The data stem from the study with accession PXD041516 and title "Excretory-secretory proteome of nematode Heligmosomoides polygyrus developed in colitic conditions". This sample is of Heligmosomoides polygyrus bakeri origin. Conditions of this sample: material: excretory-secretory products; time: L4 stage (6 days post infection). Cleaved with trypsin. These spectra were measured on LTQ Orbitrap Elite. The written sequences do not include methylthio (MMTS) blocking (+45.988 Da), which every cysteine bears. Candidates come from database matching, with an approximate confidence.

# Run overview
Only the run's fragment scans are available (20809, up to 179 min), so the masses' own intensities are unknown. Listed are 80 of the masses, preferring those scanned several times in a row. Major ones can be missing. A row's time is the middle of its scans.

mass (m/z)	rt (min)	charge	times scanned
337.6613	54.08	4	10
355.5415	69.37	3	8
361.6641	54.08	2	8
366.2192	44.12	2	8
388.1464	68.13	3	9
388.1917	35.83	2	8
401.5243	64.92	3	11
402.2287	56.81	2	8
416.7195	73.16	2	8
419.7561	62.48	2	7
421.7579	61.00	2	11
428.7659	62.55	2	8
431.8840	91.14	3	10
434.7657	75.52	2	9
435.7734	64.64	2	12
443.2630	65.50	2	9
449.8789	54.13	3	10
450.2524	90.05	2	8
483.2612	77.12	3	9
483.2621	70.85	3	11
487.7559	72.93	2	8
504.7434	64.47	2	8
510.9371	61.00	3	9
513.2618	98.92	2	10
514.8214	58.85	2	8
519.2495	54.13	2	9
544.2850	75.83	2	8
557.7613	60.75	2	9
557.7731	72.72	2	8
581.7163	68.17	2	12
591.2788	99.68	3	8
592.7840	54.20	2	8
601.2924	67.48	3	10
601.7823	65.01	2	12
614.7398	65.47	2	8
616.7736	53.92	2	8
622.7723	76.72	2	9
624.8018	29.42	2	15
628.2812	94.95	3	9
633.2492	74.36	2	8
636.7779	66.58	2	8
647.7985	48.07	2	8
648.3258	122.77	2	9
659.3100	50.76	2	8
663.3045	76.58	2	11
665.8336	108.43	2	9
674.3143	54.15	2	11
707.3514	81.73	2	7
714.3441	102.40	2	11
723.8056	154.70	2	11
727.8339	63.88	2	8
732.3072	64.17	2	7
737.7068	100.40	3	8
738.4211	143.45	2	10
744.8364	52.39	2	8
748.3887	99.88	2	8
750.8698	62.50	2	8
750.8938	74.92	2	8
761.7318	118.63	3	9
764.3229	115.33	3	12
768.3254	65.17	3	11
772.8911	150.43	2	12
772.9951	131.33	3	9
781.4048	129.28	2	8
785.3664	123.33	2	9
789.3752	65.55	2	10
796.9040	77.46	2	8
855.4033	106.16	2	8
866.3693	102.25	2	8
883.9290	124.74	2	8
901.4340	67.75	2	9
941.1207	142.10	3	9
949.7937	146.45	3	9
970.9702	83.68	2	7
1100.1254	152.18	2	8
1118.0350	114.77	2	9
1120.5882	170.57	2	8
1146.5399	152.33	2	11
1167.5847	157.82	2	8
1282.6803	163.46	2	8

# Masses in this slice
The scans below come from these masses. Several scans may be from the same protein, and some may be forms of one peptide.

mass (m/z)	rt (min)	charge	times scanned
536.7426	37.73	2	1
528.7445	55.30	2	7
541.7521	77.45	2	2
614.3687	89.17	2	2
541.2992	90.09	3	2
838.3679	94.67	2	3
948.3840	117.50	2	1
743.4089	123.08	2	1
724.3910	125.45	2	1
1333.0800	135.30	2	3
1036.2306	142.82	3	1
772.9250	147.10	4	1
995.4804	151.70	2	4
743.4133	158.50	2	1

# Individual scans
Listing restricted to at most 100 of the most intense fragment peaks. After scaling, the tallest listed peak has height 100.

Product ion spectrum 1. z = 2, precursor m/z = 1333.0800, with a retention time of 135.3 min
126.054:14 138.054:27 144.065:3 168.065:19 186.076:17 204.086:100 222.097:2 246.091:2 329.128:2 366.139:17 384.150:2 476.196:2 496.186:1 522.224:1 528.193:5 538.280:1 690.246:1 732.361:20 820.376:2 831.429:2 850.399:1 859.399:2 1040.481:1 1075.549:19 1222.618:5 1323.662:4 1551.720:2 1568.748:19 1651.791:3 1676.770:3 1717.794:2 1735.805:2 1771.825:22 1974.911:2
Plausible peptides:
1. N[+1095.3966]MTFPFVPIMEDK at M+1 (90%)
Fragment ions: 522.224 y4, 732.361 y6, 831.429 y7, 1075.549 y9, 538.280 y9^2, 1222.618 y10, 1323.662 y11, 246.091 b2, 329.128 b3-H2O, 476.196 b4-H2O, 820.376 b7-NH3, 138.054 HexNAc fragment, 144.065 HexNAc fragment, 168.065 HexNAc-2H2O, 186.076 HexNAc-H2O, 204.086 HexNAc, 366.139 HexHexNAc, 528.193 Hex2HexNAc, 1568.748 Y0, 1771.825 Y1, 1974.911 Y2

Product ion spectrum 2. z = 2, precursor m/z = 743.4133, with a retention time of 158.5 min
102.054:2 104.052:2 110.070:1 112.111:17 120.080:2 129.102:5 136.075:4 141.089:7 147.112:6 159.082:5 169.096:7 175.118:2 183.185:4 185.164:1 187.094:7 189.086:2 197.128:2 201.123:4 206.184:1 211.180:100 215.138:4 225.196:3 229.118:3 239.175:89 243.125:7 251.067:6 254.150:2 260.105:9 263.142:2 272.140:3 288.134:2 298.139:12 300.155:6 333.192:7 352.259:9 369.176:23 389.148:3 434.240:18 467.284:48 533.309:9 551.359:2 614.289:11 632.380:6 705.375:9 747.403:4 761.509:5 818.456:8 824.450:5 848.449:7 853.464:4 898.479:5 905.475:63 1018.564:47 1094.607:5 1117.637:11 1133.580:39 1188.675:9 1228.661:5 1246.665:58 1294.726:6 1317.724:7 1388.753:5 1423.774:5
Plausible peptides:
1. PAEAVLSLSMQLAR (90%)
Fragment ions: 175.118 y1, 705.375 y6, 818.456 y7, 1018.564 y9, 1117.637 y10, 1188.675 y11, 1317.724 y12, 1388.753 y13, 169.096 b2, 298.139 b3, 369.176 b4, 300.155 int EAV, 102.054 immonium E, 104.052 immonium M

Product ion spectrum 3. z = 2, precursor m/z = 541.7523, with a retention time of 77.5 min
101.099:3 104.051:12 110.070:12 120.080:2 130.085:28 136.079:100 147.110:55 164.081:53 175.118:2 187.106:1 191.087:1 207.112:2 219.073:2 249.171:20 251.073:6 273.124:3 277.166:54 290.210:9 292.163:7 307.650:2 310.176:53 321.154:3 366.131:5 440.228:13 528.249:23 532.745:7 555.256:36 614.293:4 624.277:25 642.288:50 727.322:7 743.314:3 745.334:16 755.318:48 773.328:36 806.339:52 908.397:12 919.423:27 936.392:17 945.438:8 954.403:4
Plausible peptides:
1. [+26.0157]-HLYDSMYK (90%)
Fragment ions: 310.176 y2, 528.249 y4, 806.339 y6, 919.423 y7, 164.081 b1, 277.166 b2, 440.228 b3, 555.256 b4, 642.288 b5, 773.328 b6, 936.392 b7, 130.085 y1-NH3, 292.163 y2-H2O, 624.277 b5-H2O, 755.318 b6-H2O, 249.171 a2, 614.293 a5, 745.334 a6, 908.397 a7, 532.745 precursor-H2O^2, 366.131 int YDS, 104.051 immonium M, 110.070 immonium H

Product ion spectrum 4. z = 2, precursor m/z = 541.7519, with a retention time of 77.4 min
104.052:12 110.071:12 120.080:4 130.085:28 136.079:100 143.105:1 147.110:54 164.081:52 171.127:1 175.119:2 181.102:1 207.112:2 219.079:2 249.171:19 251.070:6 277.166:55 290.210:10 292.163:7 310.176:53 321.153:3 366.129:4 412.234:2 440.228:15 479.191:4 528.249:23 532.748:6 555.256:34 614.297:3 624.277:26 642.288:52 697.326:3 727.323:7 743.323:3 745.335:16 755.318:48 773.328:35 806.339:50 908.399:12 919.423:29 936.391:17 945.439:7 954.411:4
Same precursor as scan 3 and at about the same time. Shared peaks include scan 3's b4, b5, b6, b7, y2, y4, y6 and y7.
Plausible peptides:
1. [+26.0157]-HLYDSMYK (85%)
Fragment ions: 310.176 y2, 528.249 y4, 806.339 y6, 919.423 y7, 164.081 b1, 277.166 b2, 440.228 b3, 555.256 b4, 642.288 b5, 773.328 b6, 936.391 b7, 130.085 y1-NH3, 292.163 y2-H2O, 624.277 b5-H2O, 755.318 b6-H2O, 249.171 a2, 412.234 a3, 614.297 a5, 745.335 a6, 908.399 a7, 532.748 precursor-H2O^2, 219.079 int SM, 366.129 int YDS, 104.052 immonium M, 110.071 immonium H

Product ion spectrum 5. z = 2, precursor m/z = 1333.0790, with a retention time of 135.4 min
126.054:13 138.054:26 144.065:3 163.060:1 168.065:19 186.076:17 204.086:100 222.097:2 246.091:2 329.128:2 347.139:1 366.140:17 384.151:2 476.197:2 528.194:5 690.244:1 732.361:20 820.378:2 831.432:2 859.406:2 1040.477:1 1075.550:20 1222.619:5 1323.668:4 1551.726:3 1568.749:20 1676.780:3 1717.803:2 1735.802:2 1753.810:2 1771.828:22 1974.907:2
Plausible peptides:
1. N[+1095.3966]MTFPFVPIMEDK at M+1 (90%)
Fragment ions: 732.361 y6, 831.432 y7, 1075.550 y9, 1222.619 y10, 1323.668 y11, 246.091 b2, 347.139 b3, 329.128 b3-H2O, 476.197 b4-H2O, 820.378 b7-NH3, 138.054 HexNAc fragment, 144.065 HexNAc fragment, 168.065 HexNAc-2H2O, 186.076 HexNAc-H2O, 204.086 HexNAc, 366.140 HexHexNAc, 528.194 Hex2HexNAc, 1568.749 Y0, 1771.828 Y1, 1974.907 Y2

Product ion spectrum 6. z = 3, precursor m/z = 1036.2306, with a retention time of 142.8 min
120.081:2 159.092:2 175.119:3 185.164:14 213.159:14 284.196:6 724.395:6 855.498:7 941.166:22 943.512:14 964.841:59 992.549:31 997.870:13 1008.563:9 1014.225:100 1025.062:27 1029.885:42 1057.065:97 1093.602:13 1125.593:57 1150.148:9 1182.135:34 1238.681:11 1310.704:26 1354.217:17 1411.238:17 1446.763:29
Plausible peptides:
1. IVANSGSILHPW[+15.9949]ATRPAEAVLSLSMQLAR at M+2 (30%)
2. IVANSGSILHP[+15.9949]WATRPAEAVLSLSMQLAR at M+2 (25%)
3. IVANSGSILHPWATRPAEAVLSLSM[+15.9949]QLAR at M+2 (25%)
4. IVANSGSILHPWATRP[+15.9949]AEAVLSLSMQLAR at M+2 (5%)
Too few site-determining ions to place the modification firmly.
Fragment ions (first sequence): 175.119 y1, 1057.065 y19^2, 1125.593 y20^2, 1182.135 y21^2, 1238.681 y22^2, 1310.704 y24^2, 1354.217 y25^2, 1411.238 y26^2, 941.166 y26^3, 1446.763 y27^2, 964.841 y27^3, 997.870 y28^3, 213.159 b2, 284.196 b3, 855.498 b9, 992.549 b10, 724.395 b8-H2O, 185.164 a2, 1029.885 precursor-NH3^3, 159.092 immonium W

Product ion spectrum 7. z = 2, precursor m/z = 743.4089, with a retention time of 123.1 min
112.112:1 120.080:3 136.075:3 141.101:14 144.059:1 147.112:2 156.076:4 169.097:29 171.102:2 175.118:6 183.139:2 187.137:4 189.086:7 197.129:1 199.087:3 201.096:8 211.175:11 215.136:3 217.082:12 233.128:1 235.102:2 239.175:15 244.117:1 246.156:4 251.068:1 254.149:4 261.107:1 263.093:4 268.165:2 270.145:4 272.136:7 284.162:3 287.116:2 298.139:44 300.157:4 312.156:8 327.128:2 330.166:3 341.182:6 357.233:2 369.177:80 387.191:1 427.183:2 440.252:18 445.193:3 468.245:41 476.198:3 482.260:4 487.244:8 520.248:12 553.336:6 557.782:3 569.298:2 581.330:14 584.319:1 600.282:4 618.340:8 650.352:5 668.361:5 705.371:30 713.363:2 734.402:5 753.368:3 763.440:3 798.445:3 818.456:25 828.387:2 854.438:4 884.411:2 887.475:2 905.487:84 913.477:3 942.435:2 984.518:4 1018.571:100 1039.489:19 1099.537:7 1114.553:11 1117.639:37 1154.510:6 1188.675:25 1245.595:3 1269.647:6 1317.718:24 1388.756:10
Same precursor as scan 2, but 35 min earlier. Shared peaks include that scan's y1, y6, y7, y9, y10, y11, y12 and y13.
Plausible peptides:
1. PAEAVLSLSMQLAR (99%)
Fragment ions: 175.118 y1, 246.156 y2, 618.340 y5, 705.371 y6, 818.456 y7, 905.487 y8, 1018.571 y9, 1117.639 y10, 1188.675 y11, 1317.718 y12, 1388.756 y13, 169.097 b2, 298.139 b3, 369.177 b4, 468.245 b5, 581.330 b6, 668.361 b7, 887.475 y8-H2O, 650.352 b7-H2O, 763.440 b8-H2O, 141.101 a2, 270.145 a3, 341.182 a4, 440.252 a5, 553.336 a6, 734.402 precursor-H2O^2, 300.157 int EAV

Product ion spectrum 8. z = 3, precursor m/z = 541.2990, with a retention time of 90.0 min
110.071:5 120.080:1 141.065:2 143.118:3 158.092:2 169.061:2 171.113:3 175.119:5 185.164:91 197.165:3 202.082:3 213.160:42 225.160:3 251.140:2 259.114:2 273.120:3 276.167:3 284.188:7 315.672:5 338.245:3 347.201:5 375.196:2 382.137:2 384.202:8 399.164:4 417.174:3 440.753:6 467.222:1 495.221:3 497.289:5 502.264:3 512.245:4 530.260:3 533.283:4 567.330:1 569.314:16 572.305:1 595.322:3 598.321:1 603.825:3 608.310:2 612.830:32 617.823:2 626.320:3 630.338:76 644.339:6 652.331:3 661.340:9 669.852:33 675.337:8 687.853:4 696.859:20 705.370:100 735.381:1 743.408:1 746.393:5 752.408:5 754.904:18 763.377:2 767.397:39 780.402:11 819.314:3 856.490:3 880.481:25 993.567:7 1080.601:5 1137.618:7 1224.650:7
Plausible peptides:
1. IVANSGSILHPWATR (99%)
Fragment ions: 175.119 y1, 276.167 y2, 347.201 y3, 533.283 y4, 630.338 y5, 315.672 y5^2, 767.397 y6, 384.202 y6^2, 880.481 y7, 993.567 y8, 497.289 y8^2, 1080.601 y9, 1137.618 y10, 569.314 y10^2, 1224.650 y11, 612.830 y11^2, 669.852 y12^2, 705.370 y13^2, 754.904 y14^2, 213.160 b2, 158.092 y1-NH3, 375.196 y6-H2O^2, 603.825 y11-H2O^2, 661.340 y12-NH3^2, 696.859 y13-NH3^2, 746.393 y14-NH3^2, 185.164 a2, 143.118 int VA-CO, 171.113 int VA, 202.082 int NS, 273.120 int ANS, 110.071 immonium H

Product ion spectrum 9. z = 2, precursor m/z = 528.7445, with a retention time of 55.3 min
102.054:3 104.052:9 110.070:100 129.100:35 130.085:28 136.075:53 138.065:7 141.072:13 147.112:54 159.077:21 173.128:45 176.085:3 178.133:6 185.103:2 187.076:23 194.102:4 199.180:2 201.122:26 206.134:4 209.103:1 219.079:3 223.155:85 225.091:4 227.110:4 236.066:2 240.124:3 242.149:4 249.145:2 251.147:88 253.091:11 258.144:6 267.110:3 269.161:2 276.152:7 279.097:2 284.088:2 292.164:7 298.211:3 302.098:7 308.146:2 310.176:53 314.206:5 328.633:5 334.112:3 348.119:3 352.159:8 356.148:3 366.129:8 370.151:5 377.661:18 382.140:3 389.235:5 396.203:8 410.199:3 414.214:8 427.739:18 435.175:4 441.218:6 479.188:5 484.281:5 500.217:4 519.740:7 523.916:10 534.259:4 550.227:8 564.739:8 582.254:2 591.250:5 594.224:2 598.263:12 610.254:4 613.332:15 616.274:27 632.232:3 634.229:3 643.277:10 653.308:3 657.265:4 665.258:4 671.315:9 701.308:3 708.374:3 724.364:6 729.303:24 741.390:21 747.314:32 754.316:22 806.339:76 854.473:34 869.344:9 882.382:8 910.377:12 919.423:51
Against scan 4, this peptide measures about 26.01 Da lighter. Shared peaks include scan 4's y2, y6 and y7. Shifted by that mass: that scan's b2 to 251.147, b3 to 414.214, b5 to 616.274, b6 to 747.314, b7 to 910.377.
Plausible peptides:
1. HLYDSMYK (99%)
Fragment ions: 147.112 y1, 310.176 y2, 441.218 y3, 643.277 y5, 806.339 y6, 919.423 y7, 251.147 b2, 414.214 b3, 616.274 b5, 747.314 b6, 910.377 b7, 130.085 y1-NH3, 292.164 y2-H2O, 396.203 b3-H2O, 598.263 b5-H2O, 729.303 b6-H2O, 223.155 a2, 882.382 a7, 519.740 precursor-H2O^2, 219.079 int SM, 279.097 int YD, 348.119 int YDS-H2O, 366.129 int YDS, 104.052 immonium M, 110.070 immonium H, 136.075 immonium Y

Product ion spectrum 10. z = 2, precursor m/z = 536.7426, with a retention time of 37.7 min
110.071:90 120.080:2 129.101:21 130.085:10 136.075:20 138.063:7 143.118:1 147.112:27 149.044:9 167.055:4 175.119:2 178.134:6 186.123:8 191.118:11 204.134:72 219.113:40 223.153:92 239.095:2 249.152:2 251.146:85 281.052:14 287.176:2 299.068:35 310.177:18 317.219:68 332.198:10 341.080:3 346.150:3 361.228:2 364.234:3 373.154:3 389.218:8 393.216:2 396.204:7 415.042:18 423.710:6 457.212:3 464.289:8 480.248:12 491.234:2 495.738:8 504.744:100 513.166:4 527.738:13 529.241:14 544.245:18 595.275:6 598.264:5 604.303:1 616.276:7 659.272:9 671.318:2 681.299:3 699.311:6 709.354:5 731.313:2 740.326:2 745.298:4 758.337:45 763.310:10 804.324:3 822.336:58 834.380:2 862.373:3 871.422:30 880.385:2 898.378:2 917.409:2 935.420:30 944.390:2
Compared with scan 9, this peptide measures about 16.00 Da heavier. Recurring here: scan 9's b5, y1 and y2. Shifted by that mass: that scan's b6 to 763.310, y3 to 457.212, y5 to 659.272, y6 to 822.336, y7 to 935.420.
Plausible peptides:
1. HLYDSM[+15.9949]YK (99%)
Fragment ions: 147.112 y1, 310.177 y2, 457.212 y3, 544.245 y4, 659.272 y5, 822.336 y6, 935.420 y7, 529.241 b4, 616.276 b5, 763.310 b6, 129.101 y1-H2O, 130.085 y1-NH3, 393.216 y3-CH4SO, 480.248 y4-CH4SO, 595.275 y5-CH4SO, 758.337 y6-CH4SO, 804.324 y6-H2O, 871.422 y7-CH4SO, 917.409 y7-H2O, 396.204 b3-H2O, 598.264 b5-H2O, 699.311 b6-CH4SO, 745.298 b6-H2O, 373.154 b6-H2O^2, 862.373 b7-CH4SO, 223.153 a2, 504.744 precursor-CH4SO^2, 527.738 precursor-H2O^2, 513.166 int YDSM[+15.9949], 110.071 immonium H, 136.075 immonium Y

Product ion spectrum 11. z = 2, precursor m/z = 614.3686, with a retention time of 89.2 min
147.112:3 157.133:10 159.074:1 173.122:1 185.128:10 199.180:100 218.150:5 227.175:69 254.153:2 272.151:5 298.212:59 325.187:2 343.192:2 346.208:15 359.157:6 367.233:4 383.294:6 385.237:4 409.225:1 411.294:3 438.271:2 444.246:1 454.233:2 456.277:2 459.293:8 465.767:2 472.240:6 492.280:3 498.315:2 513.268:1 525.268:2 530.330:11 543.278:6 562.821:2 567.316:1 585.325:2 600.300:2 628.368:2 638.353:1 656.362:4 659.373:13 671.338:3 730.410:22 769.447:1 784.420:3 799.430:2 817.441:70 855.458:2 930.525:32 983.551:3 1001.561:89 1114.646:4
Plausible peptides:
1. LIALSAEAIQAK (99%)
Fragment ions: 147.112 y1, 218.150 y2, 346.208 y3, 459.293 y4, 530.330 y5, 659.373 y6, 730.410 y7, 817.441 y8, 409.225 y8^2, 930.525 y9, 465.767 y9^2, 1001.561 y10, 1114.646 y11, 227.175 b2, 298.212 b3, 411.294 b4, 769.447 b8, 799.430 y8-H2O, 983.551 y10-H2O, 492.280 y10-H2O^2, 199.180 a2, 157.133 int IA-CO, 185.128 int IA, 359.157 int SAEA

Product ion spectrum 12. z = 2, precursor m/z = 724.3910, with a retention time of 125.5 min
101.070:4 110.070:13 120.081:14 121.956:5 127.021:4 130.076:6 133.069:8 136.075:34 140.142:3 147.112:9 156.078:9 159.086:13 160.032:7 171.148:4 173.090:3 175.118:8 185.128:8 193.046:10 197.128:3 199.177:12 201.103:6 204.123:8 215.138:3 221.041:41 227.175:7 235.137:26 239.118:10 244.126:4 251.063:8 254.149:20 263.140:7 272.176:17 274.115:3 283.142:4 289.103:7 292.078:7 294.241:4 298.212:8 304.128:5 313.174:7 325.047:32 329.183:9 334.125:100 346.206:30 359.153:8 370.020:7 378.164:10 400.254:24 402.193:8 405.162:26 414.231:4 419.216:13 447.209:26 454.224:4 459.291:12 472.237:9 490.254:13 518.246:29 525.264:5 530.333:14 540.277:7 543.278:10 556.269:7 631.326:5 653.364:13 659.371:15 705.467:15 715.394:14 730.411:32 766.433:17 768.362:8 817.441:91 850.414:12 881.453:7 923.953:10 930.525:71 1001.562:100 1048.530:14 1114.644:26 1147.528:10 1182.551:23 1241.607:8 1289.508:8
Against scan 11, this peptide measures about 220.04 Da heavier. Shared peaks include scan 11's y4, y5, y6, y7, y8, y9, y10 and y11. Moved by the same mass: scan 11's b2 to 447.209 (b4 here), b3 to 518.246 (b5 here), b4 to 631.326 (b6 here).
Plausible peptides:
1. ACLIALSAEAIQAK (90%)
Fragment ions: 147.112 y1, 346.206 y3, 459.291 y4, 530.333 y5, 659.371 y6, 730.411 y7, 817.441 y8, 930.525 y9, 1001.562 y10, 1114.644 y11, 221.041 b2, 334.125 b3, 447.209 b4, 518.246 b5, 631.326 b6, 329.183 y3-NH3, 193.046 a2, 419.216 a4, 490.254 a5, 185.128 int IA, 227.175 int LI, 298.212 int LIA, 359.153 int SAEA, 101.070 immonium Q

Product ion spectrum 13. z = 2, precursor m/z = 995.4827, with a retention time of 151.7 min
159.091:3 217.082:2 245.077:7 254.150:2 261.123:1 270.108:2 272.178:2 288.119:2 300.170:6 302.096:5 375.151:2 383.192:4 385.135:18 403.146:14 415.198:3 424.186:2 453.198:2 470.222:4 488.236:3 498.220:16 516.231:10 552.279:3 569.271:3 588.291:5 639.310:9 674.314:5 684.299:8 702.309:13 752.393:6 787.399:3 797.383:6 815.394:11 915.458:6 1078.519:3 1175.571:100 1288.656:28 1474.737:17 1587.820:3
Plausible peptides:
1. DEGTLWLPYYLSNSGFK (99%)
Fragment ions: 552.279 y5, 639.310 y6, 752.393 y7, 915.458 y8, 1078.519 y9, 1175.571 y10, 588.291 y10^2, 1288.656 y11, 1474.737 y12, 1587.820 y13, 245.077 b2, 302.096 b3, 403.146 b4, 516.231 b5, 702.309 b6, 815.394 b7, 385.135 b4-H2O, 498.220 b5-H2O, 684.299 b6-H2O, 797.383 b7-H2O, 217.082 a2, 375.151 a4, 488.236 a5, 674.314 a6, 787.399 a7, 261.123 int PY, 270.108 int EGT-H2O, 272.178 int LW-CO, 288.119 int EGT, 300.170 int LW, 424.186 int PYY, 159.091 immonium W

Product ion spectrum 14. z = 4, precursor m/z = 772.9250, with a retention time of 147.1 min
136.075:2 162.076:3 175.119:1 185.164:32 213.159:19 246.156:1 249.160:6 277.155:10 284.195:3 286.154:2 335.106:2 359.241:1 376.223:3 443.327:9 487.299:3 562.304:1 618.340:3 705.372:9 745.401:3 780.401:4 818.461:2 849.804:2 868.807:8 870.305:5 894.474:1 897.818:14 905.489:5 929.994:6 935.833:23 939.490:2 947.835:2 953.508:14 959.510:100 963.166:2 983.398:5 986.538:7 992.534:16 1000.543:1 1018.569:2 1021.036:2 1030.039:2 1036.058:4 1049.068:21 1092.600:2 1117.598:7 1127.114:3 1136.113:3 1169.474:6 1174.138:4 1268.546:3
Against scan 8, the neutral mass is about 1466.80 Da heavier. The peaks in common include scan 8's b2 and y1. Moved by the same mass, divided by the ion's charge: that scan's y5^2 to 1049.068 (y19^2 here), y6^2 to 1117.598 (y20^2 here).
Plausible peptides:
1. IVANSGSILHPWATRPAEAVLSLSMQLAR (99%)
Fragment ions: 175.119 y1, 246.156 y2, 359.241 y3, 487.299 y4, 618.340 y5, 705.372 y6, 818.461 y7, 905.489 y8, 1018.569 y9, 1000.543 y18^2, 1049.068 y19^2, 1117.598 y20^2, 745.401 y20^3, 1174.138 y21^2, 849.804 y23^3, 868.807 y24^3, 897.818 y25^3, 935.833 y26^3, 959.510 y27^3, 213.159 b2, 284.195 b3, 1036.058 b20^2, 1092.600 b21^2, 1136.113 b22^2, 1127.114 b22-H2O^2, 185.164 a2

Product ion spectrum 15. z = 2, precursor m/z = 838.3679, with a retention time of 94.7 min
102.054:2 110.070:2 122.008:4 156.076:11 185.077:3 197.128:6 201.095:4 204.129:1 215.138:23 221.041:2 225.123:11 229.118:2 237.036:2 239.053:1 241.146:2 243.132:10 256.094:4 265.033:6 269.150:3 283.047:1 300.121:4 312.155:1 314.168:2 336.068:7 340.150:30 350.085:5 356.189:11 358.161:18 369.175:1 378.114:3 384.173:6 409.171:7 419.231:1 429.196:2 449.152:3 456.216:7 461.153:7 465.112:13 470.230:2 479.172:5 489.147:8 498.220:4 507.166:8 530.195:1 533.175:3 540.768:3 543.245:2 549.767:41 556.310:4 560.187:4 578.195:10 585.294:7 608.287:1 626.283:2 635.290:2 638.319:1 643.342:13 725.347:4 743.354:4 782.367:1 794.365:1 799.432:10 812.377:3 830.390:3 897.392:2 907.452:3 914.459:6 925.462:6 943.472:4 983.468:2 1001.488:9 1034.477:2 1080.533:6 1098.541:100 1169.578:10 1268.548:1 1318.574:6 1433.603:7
Plausible peptides:
1. ELDCAPSDGVSTVSIH (99%)
Fragment ions: 156.076 y1, 356.189 y3, 556.310 y5, 643.342 y6, 799.432 y8, 914.459 y9, 1001.488 y10, 1098.541 y11, 1169.578 y12, 585.294 y12^2, 1318.574 y13, 1433.603 y14, 243.132 b2, 358.161 b3, 578.195 b5, 983.468 y10-H2O, 1080.533 y11-H2O, 540.768 y11-H2O^2, 225.123 b2-H2O, 340.150 b3-H2O, 489.147 b4-H2O, 560.187 b5-H2O, 102.054 a1, 215.138 a2, 221.041 int CA, 229.118 int LD, 237.036 int DC-CO, 265.033 int DC, 300.121 int PSD, 336.068 int DCA, 378.114 int LDC, 449.152 int LDCA, 110.070 immonium H

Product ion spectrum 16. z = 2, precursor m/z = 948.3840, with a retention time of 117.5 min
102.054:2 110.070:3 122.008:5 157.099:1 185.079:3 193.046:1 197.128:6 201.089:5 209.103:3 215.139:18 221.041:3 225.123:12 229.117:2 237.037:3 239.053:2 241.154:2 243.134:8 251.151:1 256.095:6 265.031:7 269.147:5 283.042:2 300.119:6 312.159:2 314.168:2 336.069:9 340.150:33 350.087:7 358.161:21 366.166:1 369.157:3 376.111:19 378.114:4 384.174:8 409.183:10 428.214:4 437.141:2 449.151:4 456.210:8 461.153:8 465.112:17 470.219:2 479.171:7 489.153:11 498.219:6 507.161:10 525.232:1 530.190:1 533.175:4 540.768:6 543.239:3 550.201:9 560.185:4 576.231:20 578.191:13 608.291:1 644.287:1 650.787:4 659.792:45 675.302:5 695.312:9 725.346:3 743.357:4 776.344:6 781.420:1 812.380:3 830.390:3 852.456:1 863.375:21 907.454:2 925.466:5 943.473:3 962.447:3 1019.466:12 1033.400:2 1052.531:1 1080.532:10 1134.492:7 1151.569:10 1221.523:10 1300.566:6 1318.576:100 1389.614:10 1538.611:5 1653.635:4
Relative to scan 15, the neutral mass is about 220.03 Da heavier. Recurring here: scan 15's b2, b3 and b5. Shifted by that mass: that scan's y1 to 376.111 (y3 here), y3 to 576.231 (y5 here), y5 to 776.344 (y7 here), y6 to 863.375 (y8 here), y8 to 1019.466 (y10 here).
Plausible peptides:
1. ELDCAPSDGVSTVSIHAC (99%)
Fragment ions: 239.053 y2, 376.111 y3, 576.231 y5, 675.302 y6, 776.344 y7, 863.375 y8, 962.447 y9, 1019.466 y10, 1134.492 y11, 1221.523 y12, 1318.576 y13, 659.792 y13^2, 1389.614 y14, 695.312 y14^2, 1538.611 y15, 1653.635 y16, 243.134 b2, 358.161 b3, 507.161 b4, 578.191 b5, 1033.400 b10, 221.041 y2-H2O, 1300.566 y13-H2O, 650.787 y13-H2O^2, 225.123 b2-H2O, 340.150 b3-H2O, 489.153 b4-H2O, 560.185 b5-H2O, 102.054 a1, 215.139 a2, 550.201 a5, 157.099 int GV, 209.103 int HA, 229.117 int LD, 237.037 int DC-CO, 251.151 int IH, 265.031 int DC, 300.119 int PSD, 336.069 int DCA, 378.114 int LDC, 449.151 int LDCA, 456.210 int PSDGV, 543.239 int PSDGVS, 110.070 immonium H

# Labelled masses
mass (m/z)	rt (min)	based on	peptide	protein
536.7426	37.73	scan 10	HLYDSM[+15.9949]YK	ACE-1
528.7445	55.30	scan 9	HLYDSMYK	ACE-1
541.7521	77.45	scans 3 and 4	[+26.0157]-HLYDSMYK	ACE-1
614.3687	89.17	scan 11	LIALSAEAIQAK	ACE-1
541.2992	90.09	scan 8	IVANSGSILHPWATR	ACE-1
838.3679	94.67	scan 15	ELDCAPSDGVSTVSIH	ACE-1
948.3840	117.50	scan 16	ELDCAPSDGVSTVSIHAC	ACE-1
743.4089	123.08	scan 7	PAEAVLSLSMQLAR	ACE-1
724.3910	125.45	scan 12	ACLIALSAEAIQAK	ACE-1
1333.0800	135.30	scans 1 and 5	N[+1095.3966]MTFPFVPIMEDK at M+1	ACE-1
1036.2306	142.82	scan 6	IVANSGSILHPW[+15.9949]ATRPAEAVLSLSMQLAR at M+2 (site uncertain)	ACE-1
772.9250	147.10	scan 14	IVANSGSILHPWATRPAEAVLSLSMQLAR	ACE-1
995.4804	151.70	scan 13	DEGTLWLPYYLSNSGFK	ACE-1
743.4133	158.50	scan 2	PAEAVLSLSMQLAR	ACE-1

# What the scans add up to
- Scans 1, 2, 3, 4, 5, 6, 7, 8, 9, 10, 11, 12, 13, 14, 15 and 16: 10 peptides of Carboxylic ester hydrolase (ACE-1, F6LW93). These scans cover residues 242-300, 311-323, 329-336 and 352-368 of its 580 residues.